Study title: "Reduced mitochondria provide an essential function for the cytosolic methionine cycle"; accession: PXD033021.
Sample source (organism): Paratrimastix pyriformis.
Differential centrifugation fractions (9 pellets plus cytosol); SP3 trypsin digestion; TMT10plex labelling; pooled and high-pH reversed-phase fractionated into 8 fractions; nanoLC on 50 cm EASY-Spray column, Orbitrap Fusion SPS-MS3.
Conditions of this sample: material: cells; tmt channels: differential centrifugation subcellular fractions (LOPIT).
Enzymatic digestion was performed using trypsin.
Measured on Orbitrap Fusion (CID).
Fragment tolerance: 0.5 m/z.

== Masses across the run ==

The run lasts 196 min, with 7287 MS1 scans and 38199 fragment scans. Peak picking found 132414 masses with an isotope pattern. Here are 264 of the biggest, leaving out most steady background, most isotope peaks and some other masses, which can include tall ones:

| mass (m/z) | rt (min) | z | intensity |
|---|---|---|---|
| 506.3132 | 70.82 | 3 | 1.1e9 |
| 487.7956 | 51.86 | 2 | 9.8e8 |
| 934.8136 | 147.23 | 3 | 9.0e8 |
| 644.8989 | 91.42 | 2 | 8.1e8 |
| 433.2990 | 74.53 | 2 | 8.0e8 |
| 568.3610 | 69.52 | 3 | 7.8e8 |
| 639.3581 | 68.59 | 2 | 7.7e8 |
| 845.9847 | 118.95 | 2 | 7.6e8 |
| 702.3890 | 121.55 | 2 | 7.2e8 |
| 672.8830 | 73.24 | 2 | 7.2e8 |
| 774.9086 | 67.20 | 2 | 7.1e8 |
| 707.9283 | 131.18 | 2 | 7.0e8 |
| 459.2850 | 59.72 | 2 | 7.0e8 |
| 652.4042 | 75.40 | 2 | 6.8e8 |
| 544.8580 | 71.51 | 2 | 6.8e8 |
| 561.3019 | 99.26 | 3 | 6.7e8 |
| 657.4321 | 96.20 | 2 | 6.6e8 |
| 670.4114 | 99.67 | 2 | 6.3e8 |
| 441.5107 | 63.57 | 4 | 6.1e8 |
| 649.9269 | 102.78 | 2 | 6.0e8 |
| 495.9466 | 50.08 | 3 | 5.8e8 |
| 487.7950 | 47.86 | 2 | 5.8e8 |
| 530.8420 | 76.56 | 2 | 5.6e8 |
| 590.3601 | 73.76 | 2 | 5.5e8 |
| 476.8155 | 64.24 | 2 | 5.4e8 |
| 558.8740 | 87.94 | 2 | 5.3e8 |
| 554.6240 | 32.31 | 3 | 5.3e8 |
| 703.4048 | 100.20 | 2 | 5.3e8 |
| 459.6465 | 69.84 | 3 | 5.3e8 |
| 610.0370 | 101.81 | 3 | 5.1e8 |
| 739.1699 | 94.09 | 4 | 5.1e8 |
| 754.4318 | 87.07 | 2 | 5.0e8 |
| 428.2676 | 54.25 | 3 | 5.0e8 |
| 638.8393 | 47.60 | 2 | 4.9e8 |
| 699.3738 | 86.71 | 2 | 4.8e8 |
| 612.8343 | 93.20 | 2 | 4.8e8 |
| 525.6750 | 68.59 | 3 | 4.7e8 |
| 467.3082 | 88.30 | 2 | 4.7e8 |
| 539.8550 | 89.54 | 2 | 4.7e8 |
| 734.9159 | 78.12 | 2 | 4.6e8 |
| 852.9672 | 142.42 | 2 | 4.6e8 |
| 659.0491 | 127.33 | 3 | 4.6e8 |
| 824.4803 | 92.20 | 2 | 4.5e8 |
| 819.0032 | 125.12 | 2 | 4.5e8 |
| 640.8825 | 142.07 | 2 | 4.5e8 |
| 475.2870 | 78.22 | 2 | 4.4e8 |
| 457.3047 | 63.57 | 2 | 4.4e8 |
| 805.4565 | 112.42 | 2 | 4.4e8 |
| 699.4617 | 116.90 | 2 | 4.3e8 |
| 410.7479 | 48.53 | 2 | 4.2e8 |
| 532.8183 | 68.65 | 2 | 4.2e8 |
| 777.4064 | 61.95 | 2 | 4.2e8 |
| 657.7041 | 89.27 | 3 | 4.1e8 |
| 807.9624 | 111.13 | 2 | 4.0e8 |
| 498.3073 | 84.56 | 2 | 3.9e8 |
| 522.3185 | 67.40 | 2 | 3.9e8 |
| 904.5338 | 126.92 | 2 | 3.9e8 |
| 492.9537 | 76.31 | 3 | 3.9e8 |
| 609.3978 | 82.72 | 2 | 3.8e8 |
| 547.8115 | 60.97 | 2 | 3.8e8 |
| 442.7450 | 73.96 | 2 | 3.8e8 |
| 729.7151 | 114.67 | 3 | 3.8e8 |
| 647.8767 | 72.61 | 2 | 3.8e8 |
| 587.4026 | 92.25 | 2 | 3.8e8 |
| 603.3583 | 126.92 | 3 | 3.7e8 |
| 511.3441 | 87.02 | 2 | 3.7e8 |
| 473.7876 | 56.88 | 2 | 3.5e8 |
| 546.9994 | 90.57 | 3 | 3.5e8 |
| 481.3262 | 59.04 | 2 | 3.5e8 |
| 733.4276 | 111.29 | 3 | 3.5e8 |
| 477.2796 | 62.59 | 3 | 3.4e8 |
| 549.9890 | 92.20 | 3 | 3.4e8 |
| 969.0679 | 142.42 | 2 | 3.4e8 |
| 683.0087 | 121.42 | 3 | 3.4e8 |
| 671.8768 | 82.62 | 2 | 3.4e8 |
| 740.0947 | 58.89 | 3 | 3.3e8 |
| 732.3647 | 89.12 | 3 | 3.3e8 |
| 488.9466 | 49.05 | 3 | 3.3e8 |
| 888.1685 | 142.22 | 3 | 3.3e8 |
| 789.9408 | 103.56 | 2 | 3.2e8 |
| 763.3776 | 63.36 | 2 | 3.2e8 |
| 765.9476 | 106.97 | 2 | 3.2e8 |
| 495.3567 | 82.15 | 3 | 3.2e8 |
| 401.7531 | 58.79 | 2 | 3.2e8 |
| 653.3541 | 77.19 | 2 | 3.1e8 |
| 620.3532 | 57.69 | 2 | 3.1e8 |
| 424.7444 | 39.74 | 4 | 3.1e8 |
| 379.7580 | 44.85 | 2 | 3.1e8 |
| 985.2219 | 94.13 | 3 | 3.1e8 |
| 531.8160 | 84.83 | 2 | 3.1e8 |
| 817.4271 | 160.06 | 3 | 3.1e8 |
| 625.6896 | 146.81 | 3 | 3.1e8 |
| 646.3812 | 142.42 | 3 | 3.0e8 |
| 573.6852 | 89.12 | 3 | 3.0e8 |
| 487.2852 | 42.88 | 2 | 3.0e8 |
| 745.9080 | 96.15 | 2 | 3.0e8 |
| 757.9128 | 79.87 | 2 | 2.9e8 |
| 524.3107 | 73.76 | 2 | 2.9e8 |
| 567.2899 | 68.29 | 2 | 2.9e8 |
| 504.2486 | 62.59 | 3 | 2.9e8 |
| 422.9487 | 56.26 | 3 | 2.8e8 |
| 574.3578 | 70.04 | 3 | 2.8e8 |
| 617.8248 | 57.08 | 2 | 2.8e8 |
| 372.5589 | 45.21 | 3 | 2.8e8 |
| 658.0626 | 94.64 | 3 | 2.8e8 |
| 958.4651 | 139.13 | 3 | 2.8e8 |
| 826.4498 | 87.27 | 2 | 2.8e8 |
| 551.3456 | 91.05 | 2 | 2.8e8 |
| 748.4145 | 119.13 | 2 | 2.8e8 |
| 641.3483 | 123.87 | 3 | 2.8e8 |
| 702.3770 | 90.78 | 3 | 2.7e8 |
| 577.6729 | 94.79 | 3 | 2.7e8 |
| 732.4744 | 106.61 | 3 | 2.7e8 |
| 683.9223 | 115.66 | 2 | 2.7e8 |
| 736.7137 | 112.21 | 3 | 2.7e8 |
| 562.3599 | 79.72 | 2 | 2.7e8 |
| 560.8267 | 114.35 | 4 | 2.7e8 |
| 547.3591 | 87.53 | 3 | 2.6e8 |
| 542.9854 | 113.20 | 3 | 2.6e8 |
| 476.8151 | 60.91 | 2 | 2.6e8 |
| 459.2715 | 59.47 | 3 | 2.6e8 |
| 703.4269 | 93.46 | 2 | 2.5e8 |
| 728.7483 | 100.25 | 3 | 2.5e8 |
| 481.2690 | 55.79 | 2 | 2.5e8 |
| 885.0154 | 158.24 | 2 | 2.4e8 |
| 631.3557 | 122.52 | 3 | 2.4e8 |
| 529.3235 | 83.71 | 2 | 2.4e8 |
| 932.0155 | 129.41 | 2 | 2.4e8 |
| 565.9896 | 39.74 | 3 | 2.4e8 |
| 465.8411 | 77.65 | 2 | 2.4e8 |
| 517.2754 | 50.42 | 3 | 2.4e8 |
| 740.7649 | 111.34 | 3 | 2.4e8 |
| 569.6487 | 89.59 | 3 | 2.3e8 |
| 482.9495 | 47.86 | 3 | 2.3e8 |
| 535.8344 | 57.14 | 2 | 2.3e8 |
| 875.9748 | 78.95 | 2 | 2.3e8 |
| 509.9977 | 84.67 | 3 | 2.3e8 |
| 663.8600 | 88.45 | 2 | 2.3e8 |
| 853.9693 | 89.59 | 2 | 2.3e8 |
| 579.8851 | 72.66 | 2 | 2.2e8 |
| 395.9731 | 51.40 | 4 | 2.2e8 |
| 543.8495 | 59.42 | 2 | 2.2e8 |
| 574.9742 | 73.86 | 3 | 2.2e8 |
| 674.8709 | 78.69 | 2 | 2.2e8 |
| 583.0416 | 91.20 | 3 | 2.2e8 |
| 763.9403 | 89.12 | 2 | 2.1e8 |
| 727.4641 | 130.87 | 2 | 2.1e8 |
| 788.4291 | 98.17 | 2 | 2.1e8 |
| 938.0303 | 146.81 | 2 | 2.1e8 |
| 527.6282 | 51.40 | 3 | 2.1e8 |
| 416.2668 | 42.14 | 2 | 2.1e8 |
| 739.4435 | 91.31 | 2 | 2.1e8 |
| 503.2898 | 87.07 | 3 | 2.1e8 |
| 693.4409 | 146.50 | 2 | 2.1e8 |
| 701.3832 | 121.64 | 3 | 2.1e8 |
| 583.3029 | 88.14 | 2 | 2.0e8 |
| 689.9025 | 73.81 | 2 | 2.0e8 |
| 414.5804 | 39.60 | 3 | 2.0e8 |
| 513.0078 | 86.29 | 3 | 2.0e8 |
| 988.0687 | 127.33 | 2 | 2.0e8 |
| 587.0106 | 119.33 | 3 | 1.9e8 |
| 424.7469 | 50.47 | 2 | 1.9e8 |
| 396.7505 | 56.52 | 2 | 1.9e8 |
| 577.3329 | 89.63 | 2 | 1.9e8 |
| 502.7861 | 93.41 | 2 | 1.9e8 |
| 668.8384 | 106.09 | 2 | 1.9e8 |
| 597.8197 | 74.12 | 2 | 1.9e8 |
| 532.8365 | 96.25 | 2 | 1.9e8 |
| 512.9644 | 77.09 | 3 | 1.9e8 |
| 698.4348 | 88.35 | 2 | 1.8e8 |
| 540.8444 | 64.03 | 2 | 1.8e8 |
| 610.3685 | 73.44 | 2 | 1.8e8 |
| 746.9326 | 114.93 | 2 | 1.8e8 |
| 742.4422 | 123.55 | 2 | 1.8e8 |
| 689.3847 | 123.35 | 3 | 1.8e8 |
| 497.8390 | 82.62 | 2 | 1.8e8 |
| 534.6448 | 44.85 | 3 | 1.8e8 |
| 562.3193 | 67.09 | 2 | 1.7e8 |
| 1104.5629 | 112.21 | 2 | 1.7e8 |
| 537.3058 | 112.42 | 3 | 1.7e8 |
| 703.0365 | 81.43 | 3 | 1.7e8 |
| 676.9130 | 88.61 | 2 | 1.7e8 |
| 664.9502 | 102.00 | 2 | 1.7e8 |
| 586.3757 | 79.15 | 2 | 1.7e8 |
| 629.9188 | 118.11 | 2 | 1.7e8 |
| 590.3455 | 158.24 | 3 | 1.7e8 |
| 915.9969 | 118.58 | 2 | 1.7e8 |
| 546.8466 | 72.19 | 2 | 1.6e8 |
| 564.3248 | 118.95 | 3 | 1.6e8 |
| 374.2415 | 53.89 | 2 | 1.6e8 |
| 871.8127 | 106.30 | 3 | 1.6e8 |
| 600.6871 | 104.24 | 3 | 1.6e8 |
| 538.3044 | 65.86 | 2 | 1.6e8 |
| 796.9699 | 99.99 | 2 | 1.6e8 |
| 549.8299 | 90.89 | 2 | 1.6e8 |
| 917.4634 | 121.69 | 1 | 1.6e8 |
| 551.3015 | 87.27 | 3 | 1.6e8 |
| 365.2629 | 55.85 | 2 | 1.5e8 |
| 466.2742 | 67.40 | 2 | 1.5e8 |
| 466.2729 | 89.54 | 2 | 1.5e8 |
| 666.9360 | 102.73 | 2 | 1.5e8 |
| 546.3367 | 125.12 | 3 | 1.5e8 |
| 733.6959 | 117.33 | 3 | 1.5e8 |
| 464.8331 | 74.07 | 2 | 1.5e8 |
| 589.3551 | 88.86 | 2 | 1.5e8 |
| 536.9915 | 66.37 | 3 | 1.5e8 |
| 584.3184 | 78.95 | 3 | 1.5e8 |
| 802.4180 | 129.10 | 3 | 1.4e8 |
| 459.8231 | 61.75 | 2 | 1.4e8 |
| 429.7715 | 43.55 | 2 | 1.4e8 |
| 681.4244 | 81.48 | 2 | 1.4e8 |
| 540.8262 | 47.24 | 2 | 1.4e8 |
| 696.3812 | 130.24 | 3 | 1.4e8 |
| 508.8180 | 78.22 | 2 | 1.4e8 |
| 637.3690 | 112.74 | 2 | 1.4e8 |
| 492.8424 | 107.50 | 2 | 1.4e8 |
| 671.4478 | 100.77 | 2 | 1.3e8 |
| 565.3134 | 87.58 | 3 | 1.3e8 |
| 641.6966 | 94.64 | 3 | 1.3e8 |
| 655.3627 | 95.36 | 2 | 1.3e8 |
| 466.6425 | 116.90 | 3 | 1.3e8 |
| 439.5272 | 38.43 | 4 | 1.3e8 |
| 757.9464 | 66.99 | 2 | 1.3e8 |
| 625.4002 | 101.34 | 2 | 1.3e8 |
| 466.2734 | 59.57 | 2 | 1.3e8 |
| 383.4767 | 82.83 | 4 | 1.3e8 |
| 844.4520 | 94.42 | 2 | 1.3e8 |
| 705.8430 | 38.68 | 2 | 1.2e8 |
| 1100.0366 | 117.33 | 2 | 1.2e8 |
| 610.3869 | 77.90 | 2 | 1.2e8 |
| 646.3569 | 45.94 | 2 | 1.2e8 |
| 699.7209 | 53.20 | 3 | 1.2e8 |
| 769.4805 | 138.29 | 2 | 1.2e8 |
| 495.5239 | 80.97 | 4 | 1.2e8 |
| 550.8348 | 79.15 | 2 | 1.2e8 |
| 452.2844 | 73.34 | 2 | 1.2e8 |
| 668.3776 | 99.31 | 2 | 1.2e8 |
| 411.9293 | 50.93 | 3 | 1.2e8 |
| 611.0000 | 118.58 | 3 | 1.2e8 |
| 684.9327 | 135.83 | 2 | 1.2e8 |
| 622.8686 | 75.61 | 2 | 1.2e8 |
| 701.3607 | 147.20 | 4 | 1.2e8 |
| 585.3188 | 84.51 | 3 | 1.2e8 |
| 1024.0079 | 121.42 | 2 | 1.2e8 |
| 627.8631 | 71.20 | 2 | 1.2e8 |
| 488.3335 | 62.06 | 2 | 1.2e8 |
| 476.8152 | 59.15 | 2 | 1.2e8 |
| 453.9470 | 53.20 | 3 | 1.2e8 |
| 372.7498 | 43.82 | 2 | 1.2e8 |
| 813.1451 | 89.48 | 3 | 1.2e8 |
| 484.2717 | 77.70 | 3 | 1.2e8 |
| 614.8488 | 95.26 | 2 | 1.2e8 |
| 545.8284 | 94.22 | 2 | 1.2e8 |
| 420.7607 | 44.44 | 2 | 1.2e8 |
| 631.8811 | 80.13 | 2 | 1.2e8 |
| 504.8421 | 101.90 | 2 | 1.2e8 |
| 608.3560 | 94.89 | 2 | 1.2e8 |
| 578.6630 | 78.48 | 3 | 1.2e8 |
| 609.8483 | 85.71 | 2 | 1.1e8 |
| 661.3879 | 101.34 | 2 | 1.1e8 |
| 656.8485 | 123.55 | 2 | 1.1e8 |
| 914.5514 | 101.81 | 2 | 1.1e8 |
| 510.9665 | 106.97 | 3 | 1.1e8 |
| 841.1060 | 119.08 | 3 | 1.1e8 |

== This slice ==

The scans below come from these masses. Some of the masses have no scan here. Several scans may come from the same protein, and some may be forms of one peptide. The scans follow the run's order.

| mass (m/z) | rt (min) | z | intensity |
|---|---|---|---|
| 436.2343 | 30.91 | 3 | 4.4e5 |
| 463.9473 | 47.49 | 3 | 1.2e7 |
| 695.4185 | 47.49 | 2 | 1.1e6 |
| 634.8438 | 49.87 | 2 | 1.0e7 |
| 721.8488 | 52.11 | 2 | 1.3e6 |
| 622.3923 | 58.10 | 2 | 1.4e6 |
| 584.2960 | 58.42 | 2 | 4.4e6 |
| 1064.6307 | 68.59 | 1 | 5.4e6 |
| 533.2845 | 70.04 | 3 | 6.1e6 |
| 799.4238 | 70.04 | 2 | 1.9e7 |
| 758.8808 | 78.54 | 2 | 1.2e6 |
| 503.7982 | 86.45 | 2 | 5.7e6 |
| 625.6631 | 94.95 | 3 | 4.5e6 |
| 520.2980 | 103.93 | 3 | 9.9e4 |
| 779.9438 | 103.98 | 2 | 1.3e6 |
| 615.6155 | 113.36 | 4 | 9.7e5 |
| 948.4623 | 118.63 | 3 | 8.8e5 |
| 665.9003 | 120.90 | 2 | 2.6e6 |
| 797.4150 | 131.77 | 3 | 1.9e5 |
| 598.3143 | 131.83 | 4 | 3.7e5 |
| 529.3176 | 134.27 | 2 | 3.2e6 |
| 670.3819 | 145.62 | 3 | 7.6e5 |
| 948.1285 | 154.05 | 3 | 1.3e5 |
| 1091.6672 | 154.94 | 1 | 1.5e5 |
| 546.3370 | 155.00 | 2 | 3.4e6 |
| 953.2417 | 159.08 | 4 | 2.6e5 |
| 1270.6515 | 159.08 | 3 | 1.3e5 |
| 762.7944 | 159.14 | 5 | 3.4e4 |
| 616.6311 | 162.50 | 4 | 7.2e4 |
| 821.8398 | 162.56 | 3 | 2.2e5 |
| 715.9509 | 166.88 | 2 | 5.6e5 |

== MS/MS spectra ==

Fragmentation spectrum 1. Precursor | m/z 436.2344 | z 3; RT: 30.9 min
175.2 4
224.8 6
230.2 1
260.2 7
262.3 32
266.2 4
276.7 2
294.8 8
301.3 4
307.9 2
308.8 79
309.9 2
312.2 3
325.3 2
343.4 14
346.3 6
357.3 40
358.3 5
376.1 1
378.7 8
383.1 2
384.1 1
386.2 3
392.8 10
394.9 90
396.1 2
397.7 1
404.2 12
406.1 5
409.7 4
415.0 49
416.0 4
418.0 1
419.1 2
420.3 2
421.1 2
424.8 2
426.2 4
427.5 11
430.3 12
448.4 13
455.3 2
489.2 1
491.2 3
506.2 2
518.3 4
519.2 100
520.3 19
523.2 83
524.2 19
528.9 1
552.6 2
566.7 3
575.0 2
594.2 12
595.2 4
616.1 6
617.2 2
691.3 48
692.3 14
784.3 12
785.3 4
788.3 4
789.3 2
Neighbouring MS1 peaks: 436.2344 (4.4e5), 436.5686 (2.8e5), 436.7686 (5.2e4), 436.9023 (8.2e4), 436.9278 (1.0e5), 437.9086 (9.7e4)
Fragment annotation: 175.2 -> y1; 312.2 -> y2; 426.2 -> y3; 523.2 -> y4; 262.3 -> y4++; 594.2 -> y5; 691.3 -> y6; 346.3 -> y6++; 788.3 -> y7; 394.9 -> y7++; 519.2 -> b3; 308.8 -> b4++; 357.3 -> b5++; 784.3 -> b6; 392.8 -> b6++; 566.7 -> b9++; 491.2 -> a3; 520.3 -> b3 iso1; 524.2 -> y4 iso1; 595.2 -> y5 iso1; 692.3 -> y6 iso1; 785.3 -> b6 iso1; 789.3 -> y7 iso1
Assignment: (tmt)-AM(ox)APPAPNHR, probability 0.99
From: ATP-dependent RNA helicase TDRD9 (PAPYR_10848, A0ABQ8U524)

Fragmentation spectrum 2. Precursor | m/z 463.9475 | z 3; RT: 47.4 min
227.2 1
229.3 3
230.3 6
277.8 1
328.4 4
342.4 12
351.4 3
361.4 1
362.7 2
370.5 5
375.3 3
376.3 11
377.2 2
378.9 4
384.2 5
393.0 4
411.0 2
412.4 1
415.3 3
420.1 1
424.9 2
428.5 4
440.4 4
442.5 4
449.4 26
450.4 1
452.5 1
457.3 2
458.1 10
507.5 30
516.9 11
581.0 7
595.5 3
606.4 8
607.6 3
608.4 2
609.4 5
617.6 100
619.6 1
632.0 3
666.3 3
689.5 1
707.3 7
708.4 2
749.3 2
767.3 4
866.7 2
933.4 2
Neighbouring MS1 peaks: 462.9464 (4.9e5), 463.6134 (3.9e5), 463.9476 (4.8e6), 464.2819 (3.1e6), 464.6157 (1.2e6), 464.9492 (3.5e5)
Fragment annotation: 376.3 -> y1; 507.5 -> y2; 606.4 -> y3; 707.3 -> y4; 229.3 -> b2++; 342.4 -> b4++; 393.0 -> b5++; 442.5 -> b6++; 440.4 -> b2-NH3; 666.3 -> b4-NH3; 458.1 -> p-H2O+++; 377.2 -> y1 iso1; 708.4 -> y4 iso1
Assignment: (tmt)-ARPETVMK(tmt), probability 0.99
From: Arp2/3 complex 34 kDa subunit (PAPYR_7674, A0ABQ8UEU1)

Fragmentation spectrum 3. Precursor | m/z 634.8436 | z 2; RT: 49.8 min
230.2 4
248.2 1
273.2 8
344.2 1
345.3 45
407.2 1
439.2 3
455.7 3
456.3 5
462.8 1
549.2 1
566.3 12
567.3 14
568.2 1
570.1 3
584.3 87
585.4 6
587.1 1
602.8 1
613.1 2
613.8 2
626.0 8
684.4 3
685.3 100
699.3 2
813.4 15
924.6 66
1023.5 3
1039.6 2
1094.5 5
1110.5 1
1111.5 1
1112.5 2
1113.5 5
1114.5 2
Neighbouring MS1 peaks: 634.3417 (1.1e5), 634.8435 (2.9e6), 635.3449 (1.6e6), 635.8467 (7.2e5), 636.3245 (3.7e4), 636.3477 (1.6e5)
Fragment annotation: 456.3 -> y4; 584.3 -> y5; 924.6 -> y8; 345.3 -> b1; 570.1 -> b3; 685.3 -> b4; 813.4 -> b5; 1023.5 -> b7; 1094.5 -> b8; 439.2 -> y4-NH3; 566.3 -> y5-H2O; 567.3 -> y5-NH3; 626.0 -> p-H2O++; 568.2 -> y5-NH3 iso1; 585.4 -> y5 iso1
Assignment: (tmt)-DPQDQPLAR, probability 0.99
From: Arp2/3 complex 34 kDa subunit (PAPYR_7674, A0ABQ8UEU1)

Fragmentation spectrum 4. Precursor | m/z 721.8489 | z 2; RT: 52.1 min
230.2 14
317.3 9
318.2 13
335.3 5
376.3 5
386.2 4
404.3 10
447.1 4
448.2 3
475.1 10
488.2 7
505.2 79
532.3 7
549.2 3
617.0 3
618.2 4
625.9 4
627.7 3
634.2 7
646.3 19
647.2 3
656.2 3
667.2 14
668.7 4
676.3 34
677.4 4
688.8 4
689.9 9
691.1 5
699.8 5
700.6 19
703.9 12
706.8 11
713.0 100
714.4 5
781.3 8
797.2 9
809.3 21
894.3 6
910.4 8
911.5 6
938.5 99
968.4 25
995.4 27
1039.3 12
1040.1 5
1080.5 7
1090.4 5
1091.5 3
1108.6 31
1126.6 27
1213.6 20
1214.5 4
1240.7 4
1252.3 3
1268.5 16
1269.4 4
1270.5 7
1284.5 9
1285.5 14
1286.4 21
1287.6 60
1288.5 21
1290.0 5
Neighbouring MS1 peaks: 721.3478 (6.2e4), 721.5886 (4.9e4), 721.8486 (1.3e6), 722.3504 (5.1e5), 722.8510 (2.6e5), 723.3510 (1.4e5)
Fragment annotation: 335.3 -> y2; 505.2 -> y4; 634.2 -> y5; 797.2 -> y6; 968.4 -> y8; 1039.3 -> y9; 1126.6 -> y10; 317.3 -> b1; 404.3 -> b2; 475.1 -> b3; 532.3 -> b4; 646.3 -> b5; 809.3 -> b6; 938.5 -> b7; 995.4 -> b8; 1108.6 -> b9; 1268.5 -> b10; 488.2 -> y4-NH3; 894.3 -> y7-NH3; 386.2 -> b2-H2O; 1090.4 -> b9-H2O; 376.3 -> a2; 781.3 -> a6; 910.4 -> a7; 1080.5 -> a9; 713.0 -> p-H2O++; 647.2 -> b5 iso1; 1040.1 -> y9 iso1; 1269.4 -> b10 iso1
Assignment: (tmt)-SSAGNYEGLC(cam)R, probability 0.99
From: Coatomer subunit beta (PAPYR_10406, A0ABQ8U621)

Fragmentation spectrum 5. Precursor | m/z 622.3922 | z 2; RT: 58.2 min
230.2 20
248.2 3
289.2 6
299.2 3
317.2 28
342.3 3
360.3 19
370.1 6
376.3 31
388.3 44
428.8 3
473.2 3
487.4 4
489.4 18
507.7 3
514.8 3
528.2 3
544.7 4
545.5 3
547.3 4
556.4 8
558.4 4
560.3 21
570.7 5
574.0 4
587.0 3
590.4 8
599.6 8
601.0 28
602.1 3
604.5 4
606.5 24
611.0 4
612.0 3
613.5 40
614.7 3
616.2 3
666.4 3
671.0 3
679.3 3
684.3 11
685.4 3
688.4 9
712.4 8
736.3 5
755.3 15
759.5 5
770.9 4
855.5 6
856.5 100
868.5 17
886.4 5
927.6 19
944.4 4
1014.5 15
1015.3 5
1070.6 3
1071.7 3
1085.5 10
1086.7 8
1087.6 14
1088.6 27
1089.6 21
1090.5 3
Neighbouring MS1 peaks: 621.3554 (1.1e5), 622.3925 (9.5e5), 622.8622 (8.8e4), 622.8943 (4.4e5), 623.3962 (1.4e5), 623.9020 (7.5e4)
Fragment annotation: 376.3 -> y1; 489.4 -> y2; 560.3 -> y3; 688.4 -> y4; 759.5 -> y5; 856.5 -> y6; 428.8 -> y6++; 927.6 -> y7; 317.2 -> b1; 388.3 -> b2; 556.4 -> b4; 684.3 -> b5; 755.3 -> b6; 868.5 -> b7; 370.1 -> b2-H2O; 666.4 -> b5-H2O; 289.2 -> a1; 360.3 -> a2; 613.5 -> p-H2O++; 685.4 -> b5 iso1
Assignment: (tmt)-SAPAQALK(tmt), probability 0.99
From: tRNA threonylcarbamoyladenosine dehydratase 2 (PAPYR_2834, A0ABQ8UP67)

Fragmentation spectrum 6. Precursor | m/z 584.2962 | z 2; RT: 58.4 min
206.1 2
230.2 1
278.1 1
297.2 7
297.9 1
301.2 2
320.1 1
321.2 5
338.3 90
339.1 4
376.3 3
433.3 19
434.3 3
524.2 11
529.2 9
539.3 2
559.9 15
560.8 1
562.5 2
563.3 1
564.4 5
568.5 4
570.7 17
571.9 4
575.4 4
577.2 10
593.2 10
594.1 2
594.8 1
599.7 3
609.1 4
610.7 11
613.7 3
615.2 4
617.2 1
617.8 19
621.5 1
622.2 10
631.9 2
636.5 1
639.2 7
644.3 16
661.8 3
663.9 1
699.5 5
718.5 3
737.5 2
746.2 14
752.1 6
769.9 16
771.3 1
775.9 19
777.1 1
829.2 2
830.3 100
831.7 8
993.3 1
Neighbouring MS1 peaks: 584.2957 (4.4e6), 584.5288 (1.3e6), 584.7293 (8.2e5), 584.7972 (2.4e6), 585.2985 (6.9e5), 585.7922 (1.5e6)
Fragment annotation: 338.3 -> y2; 524.2 -> y4; 639.2 -> y5; 529.2 -> b3; 644.3 -> b4; 830.3 -> b6; 321.2 -> y2-NH3; 622.2 -> y5-NH3; 575.4 -> p-H2O++
Assignment: (tmt)-ALDDADYR, probability 0.95
From: Maspardin (PAPYR_4260, A0ABQ8UPT6)

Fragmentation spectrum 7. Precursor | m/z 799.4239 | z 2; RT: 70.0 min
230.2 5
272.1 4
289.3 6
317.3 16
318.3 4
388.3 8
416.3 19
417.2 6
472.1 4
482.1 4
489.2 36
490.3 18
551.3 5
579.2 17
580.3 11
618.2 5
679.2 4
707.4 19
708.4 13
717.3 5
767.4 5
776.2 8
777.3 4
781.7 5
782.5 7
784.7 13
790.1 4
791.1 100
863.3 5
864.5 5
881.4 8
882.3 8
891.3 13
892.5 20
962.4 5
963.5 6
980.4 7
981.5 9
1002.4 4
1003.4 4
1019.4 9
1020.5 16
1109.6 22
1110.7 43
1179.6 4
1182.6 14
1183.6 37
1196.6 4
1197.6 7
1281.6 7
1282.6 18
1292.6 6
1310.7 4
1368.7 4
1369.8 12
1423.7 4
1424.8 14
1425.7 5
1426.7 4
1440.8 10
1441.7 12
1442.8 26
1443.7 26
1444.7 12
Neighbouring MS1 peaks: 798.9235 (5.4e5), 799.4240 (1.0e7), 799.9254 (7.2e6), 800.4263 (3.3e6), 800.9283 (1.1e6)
Fragment annotation: 489.2 -> y4; 618.2 -> y5; 717.3 -> y6; 891.3 -> y8; 1019.4 -> y9; 1182.6 -> y10; 317.3 -> b1; 416.3 -> b2; 579.2 -> b3; 707.4 -> b4; 881.4 -> b6; 980.4 -> b7; 1109.6 -> b8; 1196.6 -> b9; 1423.7 -> b11; 272.1 -> y2-NH3; 472.1 -> y4-NH3; 1002.4 -> y9-NH3; 863.3 -> b6-H2O; 962.4 -> b7-H2O; 963.5 -> b7-NH3; 1179.6 -> b9-NH3; 1292.6 -> b10-NH3; 388.3 -> a2; 551.3 -> a3; 417.2 -> b2 iso1
Assignment: (tmt)-SVYQSSVESLNR, probability 0.99
From: Arp2/3 complex 34 kDa subunit (PAPYR_7674, A0ABQ8UEU1)

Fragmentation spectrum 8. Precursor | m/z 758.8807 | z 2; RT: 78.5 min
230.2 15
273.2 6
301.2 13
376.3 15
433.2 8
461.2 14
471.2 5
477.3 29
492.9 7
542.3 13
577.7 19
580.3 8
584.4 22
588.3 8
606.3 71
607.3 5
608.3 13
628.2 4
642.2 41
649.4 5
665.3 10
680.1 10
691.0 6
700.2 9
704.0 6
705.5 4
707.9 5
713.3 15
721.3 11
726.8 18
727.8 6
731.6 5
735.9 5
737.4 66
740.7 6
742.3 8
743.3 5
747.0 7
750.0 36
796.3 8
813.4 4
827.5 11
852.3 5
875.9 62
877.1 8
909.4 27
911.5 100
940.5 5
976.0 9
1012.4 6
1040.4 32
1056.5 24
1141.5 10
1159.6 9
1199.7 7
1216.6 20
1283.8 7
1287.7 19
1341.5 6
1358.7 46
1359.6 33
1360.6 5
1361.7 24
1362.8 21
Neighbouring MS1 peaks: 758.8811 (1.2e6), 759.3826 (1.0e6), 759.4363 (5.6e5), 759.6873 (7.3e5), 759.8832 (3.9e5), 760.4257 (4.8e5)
Fragment annotation: 376.3 -> y1; 477.3 -> y2; 606.3 -> y3; 721.3 -> y4; 909.4 -> y6; 1056.5 -> y7; 1216.6 -> y8; 301.2 -> b1; 461.2 -> b2; 608.3 -> b3; 665.3 -> b4; 796.3 -> b5; 911.5 -> b6; 1040.4 -> b7; 1141.5 -> b8; 588.3 -> y3-H2O; 1199.7 -> y8-NH3; 273.2 -> a1; 433.2 -> a2; 580.3 -> a3; 1012.4 -> a7; 750.0 -> p-H2O++; 607.3 -> y3 iso1
Assignment: (tmt)-AC(cam)FGMDETK(tmt), probability 0.99
From: Maspardin (PAPYR_4260, A0ABQ8UPT6)

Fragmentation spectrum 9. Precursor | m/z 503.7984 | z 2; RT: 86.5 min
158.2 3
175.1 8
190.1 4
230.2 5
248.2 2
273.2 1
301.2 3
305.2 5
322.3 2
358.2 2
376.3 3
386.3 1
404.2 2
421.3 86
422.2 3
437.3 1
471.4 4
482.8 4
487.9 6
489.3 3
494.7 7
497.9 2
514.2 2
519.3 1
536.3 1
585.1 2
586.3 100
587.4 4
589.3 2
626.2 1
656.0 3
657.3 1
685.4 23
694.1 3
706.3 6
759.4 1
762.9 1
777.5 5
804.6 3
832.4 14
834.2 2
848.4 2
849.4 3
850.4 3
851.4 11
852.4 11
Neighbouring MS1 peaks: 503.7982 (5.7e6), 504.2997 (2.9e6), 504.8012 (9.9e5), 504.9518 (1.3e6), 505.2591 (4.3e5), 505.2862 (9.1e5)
Fragment annotation: 175.1 -> y1; 322.3 -> y2; 421.3 -> y3; 301.2 -> b1; 358.2 -> b2; 471.4 -> b3; 586.3 -> b4; 685.4 -> b5; 832.4 -> b6; 158.2 -> y1-NH3; 305.2 -> y2-NH3; 404.2 -> y3-NH3; 273.2 -> a1; 422.2 -> y3 iso1; 587.4 -> b4 iso1
Assignment: (tmt)-AGLDVFR, probability 0.99
From: ATP-dependent RNA helicase TDRD9 (PAPYR_10848, A0ABQ8U524)

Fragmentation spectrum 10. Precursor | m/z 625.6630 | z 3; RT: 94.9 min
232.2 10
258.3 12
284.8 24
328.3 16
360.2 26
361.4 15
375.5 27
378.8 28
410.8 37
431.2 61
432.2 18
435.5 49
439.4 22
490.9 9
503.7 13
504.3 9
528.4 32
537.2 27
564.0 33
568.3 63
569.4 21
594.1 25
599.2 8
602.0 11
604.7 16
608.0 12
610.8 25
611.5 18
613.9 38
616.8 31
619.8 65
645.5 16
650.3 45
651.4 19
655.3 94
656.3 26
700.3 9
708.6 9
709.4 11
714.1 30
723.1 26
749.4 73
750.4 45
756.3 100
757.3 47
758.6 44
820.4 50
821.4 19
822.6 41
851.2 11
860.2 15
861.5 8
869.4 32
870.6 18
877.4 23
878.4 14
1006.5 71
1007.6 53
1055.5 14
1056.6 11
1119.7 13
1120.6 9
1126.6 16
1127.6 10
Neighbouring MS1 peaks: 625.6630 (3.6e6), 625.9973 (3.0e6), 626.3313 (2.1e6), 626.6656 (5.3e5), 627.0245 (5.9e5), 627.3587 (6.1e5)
Fragment annotation: 232.2 -> y2; 360.2 -> y3; 431.2 -> y4; 568.3 -> y5; 655.3 -> y6; 328.3 -> y6++; 756.3 -> y7; 378.8 -> y7++; 869.4 -> y8; 435.5 -> y8++; 1055.5 -> y10; 528.4 -> y10++; 1126.6 -> y11; 564.0 -> y11++; 537.2 -> b2; 650.3 -> b3; 749.4 -> b4; 820.4 -> b5; 877.4 -> b6; 1006.5 -> b7; 503.7 -> b7++; 1119.7 -> b8; 610.8 -> b9++; 723.1 -> b11++; 758.6 -> b12++; 822.6 -> b13++; 851.2 -> b14++; 490.9 -> y9-H2O++; 602.0 -> b9-H2O++; 645.5 -> b10-H2O++; 619.8 -> p-H2O+++; 432.2 -> y4 iso1; 569.4 -> y5 iso1; 651.4 -> b3 iso1; 656.3 -> y6 iso1; 750.4 -> b4 iso1; 757.3 -> y7 iso1; 821.4 -> b5 iso1; 870.6 -> y8 iso1; 878.4 -> b6 iso1; 1007.6 -> b7 iso1; 1056.6 -> y10 iso1; 1120.6 -> b8 iso1; 1127.6 -> y11 iso1
Assignment: (tmt)-FC(cam)LVAGELTSHAQGR, probability 0.99
From: ATP-dependent RNA helicase TDRD9 (PAPYR_10848, A0ABQ8U524)

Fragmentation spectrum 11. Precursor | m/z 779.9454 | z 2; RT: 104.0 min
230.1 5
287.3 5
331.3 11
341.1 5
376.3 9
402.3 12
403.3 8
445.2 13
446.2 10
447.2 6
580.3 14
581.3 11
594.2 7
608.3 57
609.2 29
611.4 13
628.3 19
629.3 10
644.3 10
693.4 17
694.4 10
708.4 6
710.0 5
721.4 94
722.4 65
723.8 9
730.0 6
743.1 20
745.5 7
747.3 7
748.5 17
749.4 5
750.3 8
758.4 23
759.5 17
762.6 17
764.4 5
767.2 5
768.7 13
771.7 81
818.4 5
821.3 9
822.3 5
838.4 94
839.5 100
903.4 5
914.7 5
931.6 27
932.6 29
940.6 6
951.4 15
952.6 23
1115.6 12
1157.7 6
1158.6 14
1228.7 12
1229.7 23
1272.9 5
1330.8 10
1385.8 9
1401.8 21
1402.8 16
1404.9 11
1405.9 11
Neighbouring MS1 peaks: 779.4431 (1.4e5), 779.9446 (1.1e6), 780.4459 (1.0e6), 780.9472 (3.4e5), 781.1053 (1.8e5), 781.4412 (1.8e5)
Fragment annotation: 402.3 -> y3; 628.3 -> y5; 838.4 -> y7; 951.4 -> y8; 1228.7 -> y10; 331.3 -> b1; 445.2 -> b2; 608.3 -> b3; 721.4 -> b4; 818.4 -> b5; 931.6 -> b6; 1157.7 -> b8; 821.3 -> y7-NH3; 580.3 -> a3; 693.4 -> a4; 771.7 -> p-NH3++; 609.2 -> b3 iso1; 629.3 -> y5 iso1; 822.3 -> y7-NH3 iso1
Assignment: (tmt)-TNYIPLPENIR, probability 0.99
From: Xenotropic and polytropic retrovirus receptor 1 (PAPYR_7156, A0ABQ8UDK2)

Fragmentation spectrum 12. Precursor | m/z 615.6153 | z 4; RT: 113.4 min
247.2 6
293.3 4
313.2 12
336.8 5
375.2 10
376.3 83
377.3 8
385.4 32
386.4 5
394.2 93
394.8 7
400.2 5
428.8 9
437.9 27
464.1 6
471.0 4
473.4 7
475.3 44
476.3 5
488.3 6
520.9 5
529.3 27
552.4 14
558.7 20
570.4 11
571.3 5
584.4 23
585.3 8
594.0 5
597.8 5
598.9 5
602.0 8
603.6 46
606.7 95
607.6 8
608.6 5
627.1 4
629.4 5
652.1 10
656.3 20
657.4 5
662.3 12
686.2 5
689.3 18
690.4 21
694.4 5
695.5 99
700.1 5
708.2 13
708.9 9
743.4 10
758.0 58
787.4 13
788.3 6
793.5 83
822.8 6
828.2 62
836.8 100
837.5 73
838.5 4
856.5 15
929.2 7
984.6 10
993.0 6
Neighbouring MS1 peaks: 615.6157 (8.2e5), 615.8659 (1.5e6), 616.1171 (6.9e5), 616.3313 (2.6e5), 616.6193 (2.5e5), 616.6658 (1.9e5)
Fragment annotation: 376.3 -> y1; 475.3 -> y2; 690.4 -> y4; 787.4 -> y5; 394.2 -> y5++; 437.9 -> y6++; 473.4 -> y7++; 652.1 -> b10++; 708.2 -> b11++; 758.0 -> b12++; 793.5 -> b13++; 836.8 -> b14++; 929.2 -> b16++; 856.5 -> y6-H2O; 570.4 -> y9-H2O++; 828.2 -> b14-H2O++; 377.3 -> y1 iso1; 476.3 -> y2 iso1; 788.3 -> y5 iso1
Assignment: (tmt)-NLPIQAHLADIVASPSQVK(tmt), probability 0.99
From: ATP-dependent RNA helicase TDRD9 (PAPYR_10848, A0ABQ8U524)

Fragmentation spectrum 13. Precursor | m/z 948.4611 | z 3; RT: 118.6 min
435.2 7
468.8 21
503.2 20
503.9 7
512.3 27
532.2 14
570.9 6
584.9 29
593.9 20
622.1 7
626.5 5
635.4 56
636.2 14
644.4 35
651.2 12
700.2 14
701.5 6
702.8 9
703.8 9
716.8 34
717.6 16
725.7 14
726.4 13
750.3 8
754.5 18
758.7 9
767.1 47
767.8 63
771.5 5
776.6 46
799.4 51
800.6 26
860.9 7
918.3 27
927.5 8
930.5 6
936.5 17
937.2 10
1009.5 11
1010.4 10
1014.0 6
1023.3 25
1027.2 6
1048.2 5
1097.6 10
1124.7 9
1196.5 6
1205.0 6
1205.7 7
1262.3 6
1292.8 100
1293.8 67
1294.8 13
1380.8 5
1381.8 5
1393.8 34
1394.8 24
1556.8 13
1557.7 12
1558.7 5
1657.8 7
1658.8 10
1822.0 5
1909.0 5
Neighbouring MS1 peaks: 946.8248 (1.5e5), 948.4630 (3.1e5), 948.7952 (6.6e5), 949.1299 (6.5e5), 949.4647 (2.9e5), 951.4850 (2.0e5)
Fragment annotation: 435.2 -> y3; 651.2 -> y5; 750.3 -> y6; 1009.5 -> y8; 1124.7 -> y9; 1292.8 -> y11; 1393.8 -> y12; 1556.8 -> y13; 1657.8 -> y14; 532.2 -> b3; 700.2 -> b5; 799.4 -> b6; 936.5 -> b7; 468.8 -> b7++; 512.3 -> b8++; 593.9 -> b9++; 644.4 -> b10++; 725.7 -> b11++; 776.6 -> b12++; 860.9 -> b14++; 918.3 -> b15++; 1014.0 -> y17-H2O++; 716.8 -> b11-H2O++; 767.8 -> b12-H2O++ or b12-NH3++; 1023.3 -> y17++ or b8; 1293.8 -> y11 iso1; 1394.8 -> y12 iso1; 1557.7 -> y13 iso1
Assignment: (tmt)-GMNPAVHSYTYTPADMQVTDIFR, probability 0.99
From: Sphingomyelin phosphodiesterase (PAPYR_5773, A0ABQ8UMJ5)

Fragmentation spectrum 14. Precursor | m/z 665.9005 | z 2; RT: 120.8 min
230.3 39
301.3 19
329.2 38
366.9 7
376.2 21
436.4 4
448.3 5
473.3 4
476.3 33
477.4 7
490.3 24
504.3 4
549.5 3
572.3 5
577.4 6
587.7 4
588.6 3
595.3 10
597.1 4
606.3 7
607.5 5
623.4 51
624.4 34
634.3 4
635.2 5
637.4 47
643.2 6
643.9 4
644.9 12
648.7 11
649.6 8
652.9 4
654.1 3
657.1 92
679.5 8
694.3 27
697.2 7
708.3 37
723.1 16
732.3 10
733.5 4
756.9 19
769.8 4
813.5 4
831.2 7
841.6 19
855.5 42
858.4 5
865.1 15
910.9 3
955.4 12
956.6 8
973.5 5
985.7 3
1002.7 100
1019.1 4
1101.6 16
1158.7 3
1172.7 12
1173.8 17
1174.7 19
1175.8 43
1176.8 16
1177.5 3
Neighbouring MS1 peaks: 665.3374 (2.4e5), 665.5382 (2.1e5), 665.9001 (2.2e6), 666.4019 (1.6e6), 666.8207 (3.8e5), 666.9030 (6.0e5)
Fragment annotation: 376.2 -> y1; 490.3 -> y2; 637.4 -> y3; 708.3 -> y4; 855.5 -> y5; 1002.7 -> y6; 329.2 -> b1; 476.3 -> b2; 623.4 -> b3; 694.3 -> b4; 841.6 -> b5; 473.3 -> y2-NH3; 606.3 -> b3-NH3; 301.3 -> a1; 448.3 -> a2; 595.3 -> a3; 813.5 -> a5; 657.1 -> p-H2O++; 477.4 -> b2 iso1
Assignment: (tmt)-VFFAFNK(tmt), probability 0.99
From: Arp2/3 complex 34 kDa subunit (PAPYR_7674, A0ABQ8UEU1)

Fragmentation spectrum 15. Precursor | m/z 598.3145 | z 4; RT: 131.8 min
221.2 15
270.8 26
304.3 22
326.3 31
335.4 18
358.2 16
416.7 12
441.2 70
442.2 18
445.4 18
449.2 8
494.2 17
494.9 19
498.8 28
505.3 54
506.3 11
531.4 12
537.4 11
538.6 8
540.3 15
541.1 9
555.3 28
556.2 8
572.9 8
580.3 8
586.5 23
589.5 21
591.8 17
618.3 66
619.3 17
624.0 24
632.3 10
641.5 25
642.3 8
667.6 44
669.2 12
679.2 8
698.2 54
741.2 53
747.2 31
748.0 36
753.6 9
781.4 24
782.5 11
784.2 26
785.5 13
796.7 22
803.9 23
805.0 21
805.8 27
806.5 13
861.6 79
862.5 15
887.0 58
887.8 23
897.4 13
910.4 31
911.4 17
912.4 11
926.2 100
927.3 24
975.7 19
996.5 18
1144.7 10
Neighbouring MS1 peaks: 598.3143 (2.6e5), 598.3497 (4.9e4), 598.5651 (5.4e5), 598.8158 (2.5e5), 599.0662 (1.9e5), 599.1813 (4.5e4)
Fragment annotation: 304.3 -> y2; 441.2 -> y3; 221.2 -> y3++; 540.3 -> y4; 270.8 -> y4++; 669.2 -> y5; 335.4 -> y5++; 784.2 -> y6; 897.4 -> y7; 449.2 -> y7++; 996.5 -> y8; 498.8 -> y8++; 555.3 -> y9++; 624.0 -> y10++; 667.6 -> y11++; 741.2 -> y12++; 887.0 -> y14++; 358.2 -> b1; 505.3 -> b2; 618.3 -> b3; 781.4 -> b4; 910.4 -> b5; 1144.7 -> b7; 572.9 -> b7++; 641.5 -> b8++; 698.2 -> b9++; 747.2 -> b10++; 803.9 -> b11++; 861.6 -> b12++; 926.2 -> b13++; 975.7 -> b14++; 632.3 -> b8-H2O++; 442.2 -> y3 iso1; 506.3 -> b2 iso1; 619.3 -> b3 iso1; 782.5 -> b4 iso1; 911.4 -> b5 iso1
Assignment: (tmt)-QFLYEFSHIVIDEVHER, probability 0.99
From: ATP-dependent RNA helicase TDRD9 (PAPYR_10848, A0ABQ8U524)

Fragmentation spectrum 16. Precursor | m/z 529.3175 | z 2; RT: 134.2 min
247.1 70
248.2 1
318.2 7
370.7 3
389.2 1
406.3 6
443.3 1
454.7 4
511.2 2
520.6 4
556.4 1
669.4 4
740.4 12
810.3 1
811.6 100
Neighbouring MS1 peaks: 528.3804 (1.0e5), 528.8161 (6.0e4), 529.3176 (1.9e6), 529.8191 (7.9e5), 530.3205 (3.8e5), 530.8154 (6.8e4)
Fragment annotation: 247.1 -> y2; 318.2 -> y3; 443.3 -> b2; 556.4 -> b3; 669.4 -> b4; 740.4 -> b5; 811.6 -> b6
Assignment: (tmt)-VNLLAAPM, probability 0.99
From: Arp2/3 complex 34 kDa subunit (PAPYR_7674, A0ABQ8UEU1)

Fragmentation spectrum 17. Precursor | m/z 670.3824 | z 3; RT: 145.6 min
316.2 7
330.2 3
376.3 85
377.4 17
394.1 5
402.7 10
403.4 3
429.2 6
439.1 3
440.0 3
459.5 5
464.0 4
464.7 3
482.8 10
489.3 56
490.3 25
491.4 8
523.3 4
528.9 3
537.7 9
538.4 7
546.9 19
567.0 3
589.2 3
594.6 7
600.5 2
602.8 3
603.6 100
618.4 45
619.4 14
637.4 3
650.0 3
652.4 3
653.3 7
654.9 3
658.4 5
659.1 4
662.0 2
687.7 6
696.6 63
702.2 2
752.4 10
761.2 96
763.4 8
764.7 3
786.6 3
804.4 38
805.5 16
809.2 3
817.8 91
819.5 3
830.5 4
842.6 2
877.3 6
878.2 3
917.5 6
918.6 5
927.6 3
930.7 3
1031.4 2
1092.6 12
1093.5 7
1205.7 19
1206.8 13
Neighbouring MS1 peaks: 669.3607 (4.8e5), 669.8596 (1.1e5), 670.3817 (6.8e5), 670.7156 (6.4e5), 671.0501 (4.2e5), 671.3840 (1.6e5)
Fragment annotation: 376.3 -> y1; 489.3 -> y2; 618.4 -> y3; 804.4 -> y4; 402.7 -> y4++; 917.5 -> y5; 523.3 -> y6++; 567.0 -> y7++; 763.4 -> b4; 482.8 -> b6++; 1092.6 -> b7; 546.9 -> b7++; 1205.7 -> b8; 603.6 -> b8++; 696.6 -> b9++; 761.2 -> b10++; 817.8 -> b11++; 600.5 -> y3-H2O; 786.6 -> y4-H2O; 537.7 -> b7-H2O++; 377.4 -> y1 iso1; 619.4 -> y3 iso1; 805.5 -> y4 iso1; 1093.5 -> b7 iso1; 1206.8 -> b8 iso1
Assignment: (tmt)-FIC(cam)LNSQLWEIK(tmt), probability 0.99
From: Sphingomyelin phosphodiesterase (PAPYR_5773, A0ABQ8UMJ5)

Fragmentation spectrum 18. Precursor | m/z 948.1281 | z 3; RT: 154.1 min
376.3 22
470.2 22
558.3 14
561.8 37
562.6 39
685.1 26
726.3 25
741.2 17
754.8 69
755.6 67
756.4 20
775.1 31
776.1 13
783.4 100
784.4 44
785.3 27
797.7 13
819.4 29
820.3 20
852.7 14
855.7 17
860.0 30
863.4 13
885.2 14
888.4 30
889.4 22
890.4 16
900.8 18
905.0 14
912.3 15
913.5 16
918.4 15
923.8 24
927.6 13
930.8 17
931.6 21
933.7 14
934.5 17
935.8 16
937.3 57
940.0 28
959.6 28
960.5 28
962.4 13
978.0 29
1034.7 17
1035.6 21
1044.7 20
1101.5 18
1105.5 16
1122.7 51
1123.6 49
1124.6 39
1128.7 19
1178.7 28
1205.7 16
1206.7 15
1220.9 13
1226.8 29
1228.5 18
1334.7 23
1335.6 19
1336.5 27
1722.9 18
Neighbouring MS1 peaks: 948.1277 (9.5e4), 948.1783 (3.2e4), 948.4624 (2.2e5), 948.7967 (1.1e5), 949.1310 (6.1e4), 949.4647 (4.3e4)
Fragment annotation: 783.4 -> y7; 912.3 -> y8; 1122.7 -> y10; 561.8 -> y10++; 754.8 -> y14++; 819.4 -> y15++; 885.2 -> y16++; 978.0 -> y18++; 1034.7 -> y19++; 775.1 -> b8; 888.4 -> b9; 959.6 -> b10; 1105.5 -> y10-NH3; 470.2 -> b5-H2O; 1205.7 -> y11-H2O or b12; 1334.7 -> b13 or b26++; 776.1 -> b8 iso1; 784.4 -> y7 iso1; 889.4 -> b9 iso1
Assignment: (ac)-ASTSVSEALADMEPSTTPLEPEPATLR, probability 0.90
From: Sphingomyelin phosphodiesterase (PAPYR_5773, A0ABQ8UMJ5)

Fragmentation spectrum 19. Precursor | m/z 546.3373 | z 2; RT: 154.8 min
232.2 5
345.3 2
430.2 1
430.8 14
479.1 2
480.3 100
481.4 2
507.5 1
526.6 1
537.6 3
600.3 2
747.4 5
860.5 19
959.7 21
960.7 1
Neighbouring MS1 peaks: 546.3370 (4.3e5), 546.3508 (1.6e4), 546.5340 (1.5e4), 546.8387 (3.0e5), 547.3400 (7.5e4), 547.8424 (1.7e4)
Fragment annotation: 232.2 -> y2; 345.3 -> y3; 600.3 -> b4; 747.4 -> b5; 860.5 -> b6; 959.7 -> b7; 537.6 -> p-H2O++; 960.7 -> b7 iso1
Assignment: (tmt)-LGSLFLVN, probability 0.99
From: Maspardin (PAPYR_4260, A0ABQ8UPT6)

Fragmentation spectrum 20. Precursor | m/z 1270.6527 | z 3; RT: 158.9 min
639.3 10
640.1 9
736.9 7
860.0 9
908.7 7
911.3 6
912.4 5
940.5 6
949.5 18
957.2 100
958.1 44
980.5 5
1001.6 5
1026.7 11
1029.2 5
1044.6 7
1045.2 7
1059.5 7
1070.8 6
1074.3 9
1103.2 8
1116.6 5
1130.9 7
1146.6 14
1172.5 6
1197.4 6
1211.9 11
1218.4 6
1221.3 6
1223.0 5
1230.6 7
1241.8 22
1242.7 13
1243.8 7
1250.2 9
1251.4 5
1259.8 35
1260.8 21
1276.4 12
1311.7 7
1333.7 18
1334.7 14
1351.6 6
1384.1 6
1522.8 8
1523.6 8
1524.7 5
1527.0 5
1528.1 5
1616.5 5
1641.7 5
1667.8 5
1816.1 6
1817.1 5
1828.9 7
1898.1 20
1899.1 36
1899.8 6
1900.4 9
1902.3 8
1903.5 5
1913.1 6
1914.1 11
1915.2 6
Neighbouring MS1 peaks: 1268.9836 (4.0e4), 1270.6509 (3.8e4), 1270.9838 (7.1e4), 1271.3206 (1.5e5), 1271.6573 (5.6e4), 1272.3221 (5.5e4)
Fragment annotation: 911.3 -> y8; 1311.7 -> y12; 860.0 -> y16++; 1816.1 -> y17; 908.7 -> y17++; 1913.1 -> y18; 957.2 -> y18++; 1276.4 -> y25++; 1641.7 -> y32++; 1044.6 -> b7; 1259.8 -> b9; 1898.1 -> b16; 1250.2 -> b22++; 1026.7 -> y9 or b7-H2O; 1260.8 -> b9 iso1; 1817.1 -> y17 iso1
Assignment: (tmt)-IWDISSLTNPPTGSQAPPPPNVATLDC(cam)LGGSYVR, probability 0.90
From: Transcription factor unc-37 (PAPYR_10714, A0ABQ8U5E3)

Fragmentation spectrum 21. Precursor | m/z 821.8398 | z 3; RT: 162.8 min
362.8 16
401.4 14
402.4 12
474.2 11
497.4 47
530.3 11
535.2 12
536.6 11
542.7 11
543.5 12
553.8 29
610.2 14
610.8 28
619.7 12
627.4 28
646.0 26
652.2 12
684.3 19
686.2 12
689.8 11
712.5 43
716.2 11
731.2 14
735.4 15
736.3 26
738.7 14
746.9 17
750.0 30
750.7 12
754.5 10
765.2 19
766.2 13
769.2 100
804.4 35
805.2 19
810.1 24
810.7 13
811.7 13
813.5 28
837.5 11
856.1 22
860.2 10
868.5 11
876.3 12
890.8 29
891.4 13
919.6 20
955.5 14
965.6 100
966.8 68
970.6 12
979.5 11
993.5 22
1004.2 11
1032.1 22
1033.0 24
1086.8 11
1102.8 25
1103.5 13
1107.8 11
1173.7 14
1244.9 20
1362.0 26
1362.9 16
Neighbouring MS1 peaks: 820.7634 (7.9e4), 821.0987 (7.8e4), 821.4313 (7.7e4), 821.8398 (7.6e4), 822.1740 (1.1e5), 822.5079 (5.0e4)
Fragment annotation: 401.4 -> y3; 684.3 -> y6; 868.5 -> y8; 965.6 -> y9; 1102.8 -> y10; 1173.7 -> y11; 1244.9 -> y12; 736.3 -> y14++; 1004.2 -> y20++; 627.4 -> b5; 837.5 -> b7; 993.5 -> b9; 497.4 -> b9++; 610.8 -> b11++; 646.0 -> b12++; 1362.0 -> b13; 750.0 -> b14++; 890.8 -> b17++; 1032.1 -> b20++; 966.8 -> y9 iso1; 1362.9 -> b13 iso1
Assignment: (tmt)-AGVVAPLVGLLAAHPALPADLLR, probability 0.99
From: Vacuolar protein 8 (PAPYR_2842, A0ABQ8UUE2)

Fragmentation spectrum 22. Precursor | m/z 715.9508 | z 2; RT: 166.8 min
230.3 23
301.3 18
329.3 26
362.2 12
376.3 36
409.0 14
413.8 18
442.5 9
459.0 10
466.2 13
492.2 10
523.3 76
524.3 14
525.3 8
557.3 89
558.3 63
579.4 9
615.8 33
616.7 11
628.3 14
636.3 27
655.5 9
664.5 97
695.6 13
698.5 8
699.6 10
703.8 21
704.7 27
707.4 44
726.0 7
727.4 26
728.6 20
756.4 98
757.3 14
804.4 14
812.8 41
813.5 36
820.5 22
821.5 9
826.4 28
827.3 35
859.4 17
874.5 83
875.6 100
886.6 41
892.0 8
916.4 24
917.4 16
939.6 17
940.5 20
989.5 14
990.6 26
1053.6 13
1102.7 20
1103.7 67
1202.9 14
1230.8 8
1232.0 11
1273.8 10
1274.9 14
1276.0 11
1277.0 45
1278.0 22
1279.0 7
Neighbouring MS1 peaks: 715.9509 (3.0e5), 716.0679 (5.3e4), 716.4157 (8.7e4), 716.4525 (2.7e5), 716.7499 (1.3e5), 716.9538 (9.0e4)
Fragment annotation: 492.2 -> y4; 874.5 -> y8; 989.5 -> y9; 1102.7 -> y10; 329.3 -> b1; 442.5 -> b2; 557.3 -> b3; 628.3 -> b4; 727.4 -> b5; 826.4 -> b6; 939.6 -> b7; 362.2 -> y3-NH3; 301.3 -> a1; 707.4 -> p-H2O++
Assignment: (tmt)-VLDAVVILFGR, probability 0.99
From: ATP-dependent RNA helicase TDRD9 (PAPYR_10848, A0ABQ8U524)

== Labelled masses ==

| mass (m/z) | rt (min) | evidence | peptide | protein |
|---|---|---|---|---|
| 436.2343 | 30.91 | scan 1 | (tmt)-AM(ox)APPAPNHR | ATP-dependent RNA helicase TDRD9 (A0ABQ8U524) |
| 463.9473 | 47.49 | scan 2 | (tmt)-ARPETVMK(tmt) | Arp2/3 complex 34 kDa subunit (A0ABQ8UEU1) |
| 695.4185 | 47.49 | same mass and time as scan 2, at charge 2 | (tmt)-ARPETVMK(tmt) | Arp2/3 complex 34 kDa subunit (A0ABQ8UEU1) |
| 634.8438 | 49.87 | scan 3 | (tmt)-DPQDQPLAR | Arp2/3 complex 34 kDa subunit (A0ABQ8UEU1) |
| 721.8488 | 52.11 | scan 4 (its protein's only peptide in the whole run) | (tmt)-SSAGNYEGLC(cam)R | Coatomer subunit beta (A0ABQ8U621) (rests on one peptide) |
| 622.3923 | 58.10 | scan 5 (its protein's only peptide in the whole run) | (tmt)-SAPAQALK(tmt) | tRNA threonylcarbamoyladenosine dehydratase 2 (A0ABQ8UP67) (rests on one peptide) |
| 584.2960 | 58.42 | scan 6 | (tmt)-ALDDADYR | Maspardin (A0ABQ8UPT6) |
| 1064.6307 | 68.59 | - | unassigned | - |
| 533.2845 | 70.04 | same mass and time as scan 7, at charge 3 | (tmt)-SVYQSSVESLNR | Arp2/3 complex 34 kDa subunit (A0ABQ8UEU1) |
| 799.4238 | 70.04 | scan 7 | (tmt)-SVYQSSVESLNR | Arp2/3 complex 34 kDa subunit (A0ABQ8UEU1) |
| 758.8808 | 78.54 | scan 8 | (tmt)-AC(cam)FGMDETK(tmt) | Maspardin (A0ABQ8UPT6) |
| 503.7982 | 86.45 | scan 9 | (tmt)-AGLDVFR | ATP-dependent RNA helicase TDRD9 (A0ABQ8U524) |
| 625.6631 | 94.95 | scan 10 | (tmt)-FC(cam)LVAGELTSHAQGR | ATP-dependent RNA helicase TDRD9 (A0ABQ8U524) |
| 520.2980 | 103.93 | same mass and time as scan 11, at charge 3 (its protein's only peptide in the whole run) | (tmt)-TNYIPLPENIR | Xenotropic and polytropic retrovirus receptor 1 (A0ABQ8UDK2) (rests on one peptide) |
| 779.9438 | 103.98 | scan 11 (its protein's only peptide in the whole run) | (tmt)-TNYIPLPENIR | Xenotropic and polytropic retrovirus receptor 1 (A0ABQ8UDK2) (rests on one peptide) |
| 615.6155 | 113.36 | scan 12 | (tmt)-NLPIQAHLADIVASPSQVK(tmt) | ATP-dependent RNA helicase TDRD9 (A0ABQ8U524) |
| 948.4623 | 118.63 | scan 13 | (tmt)-GMNPAVHSYTYTPADMQVTDIFR | Sphingomyelin phosphodiesterase (A0ABQ8UMJ5) |
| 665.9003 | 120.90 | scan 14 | (tmt)-VFFAFNK(tmt) | Arp2/3 complex 34 kDa subunit (A0ABQ8UEU1) |
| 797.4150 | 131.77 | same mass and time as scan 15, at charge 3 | (tmt)-QFLYEFSHIVIDEVHER | ATP-dependent RNA helicase TDRD9 (A0ABQ8U524) |
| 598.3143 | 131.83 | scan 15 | (tmt)-QFLYEFSHIVIDEVHER | ATP-dependent RNA helicase TDRD9 (A0ABQ8U524) |
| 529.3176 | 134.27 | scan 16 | (tmt)-VNLLAAPM | Arp2/3 complex 34 kDa subunit (A0ABQ8UEU1) |
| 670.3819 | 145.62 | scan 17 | (tmt)-FIC(cam)LNSQLWEIK(tmt) | Sphingomyelin phosphodiesterase (A0ABQ8UMJ5) |
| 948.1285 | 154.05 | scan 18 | (ac)-ASTSVSEALADMEPSTTPLEPEPATLR | Sphingomyelin phosphodiesterase (A0ABQ8UMJ5) |
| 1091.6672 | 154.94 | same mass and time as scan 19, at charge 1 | (tmt)-LGSLFLVN | Maspardin (A0ABQ8UPT6) |
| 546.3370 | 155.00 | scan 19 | (tmt)-LGSLFLVN | Maspardin (A0ABQ8UPT6) |
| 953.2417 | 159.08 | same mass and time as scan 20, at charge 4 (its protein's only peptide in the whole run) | (tmt)-IWDISSLTNPPTGSQAPPPPNVATLDC(cam)LGGSYVR | Transcription factor unc-37 (A0ABQ8U5E3) (rests on one peptide) |
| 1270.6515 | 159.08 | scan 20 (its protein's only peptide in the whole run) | (tmt)-IWDISSLTNPPTGSQAPPPPNVATLDC(cam)LGGSYVR | Transcription factor unc-37 (A0ABQ8U5E3) (rests on one peptide) |
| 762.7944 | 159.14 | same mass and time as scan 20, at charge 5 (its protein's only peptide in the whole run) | (tmt)-IWDISSLTNPPTGSQAPPPPNVATLDC(cam)LGGSYVR | Transcription factor unc-37 (A0ABQ8U5E3) (rests on one peptide) |
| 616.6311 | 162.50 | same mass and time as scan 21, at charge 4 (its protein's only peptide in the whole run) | (tmt)-AGVVAPLVGLLAAHPALPADLLR | Vacuolar protein 8 (A0ABQ8UUE2) (rests on one peptide) |
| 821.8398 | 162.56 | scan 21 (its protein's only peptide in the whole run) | (tmt)-AGVVAPLVGLLAAHPALPADLLR | Vacuolar protein 8 (A0ABQ8UUE2) (rests on one peptide) |
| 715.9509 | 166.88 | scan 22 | (tmt)-VLDAVVILFGR | ATP-dependent RNA helicase TDRD9 (A0ABQ8U524) |

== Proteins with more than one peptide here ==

- Scans 1, 9, 10, 12, 15 and 22: 6 peptides of ATP-dependent RNA helicase TDRD9 (PAPYR_10848, A0ABQ8U524). These scans cover residues 148-166, 258-274, 484-493, 1080-1094, 1110-1120 and 1129-1135 of its 1284 residues.
- Scans 2, 3, 7, 14 and 16: 5 peptides of Arp2/3 complex 34 kDa subunit (PAPYR_7674, A0ABQ8UEU1). These scans cover residues 81-88, 135-143, 188-194 and 234-253 of its 267 residues.
- Scans 6, 8 and 19: 3 peptides of Maspardin (PAPYR_4260, A0ABQ8UPT6). These scans cover residues 13-20, 31-39 and 134-141 of its 386 residues.
- Scans 13, 17 and 18: 3 peptides of Sphingomyelin phosphodiesterase (PAPYR_5773, A0ABQ8UMJ5). These scans cover residues 2-28, 283-294 and 416-438 of its 577 residues.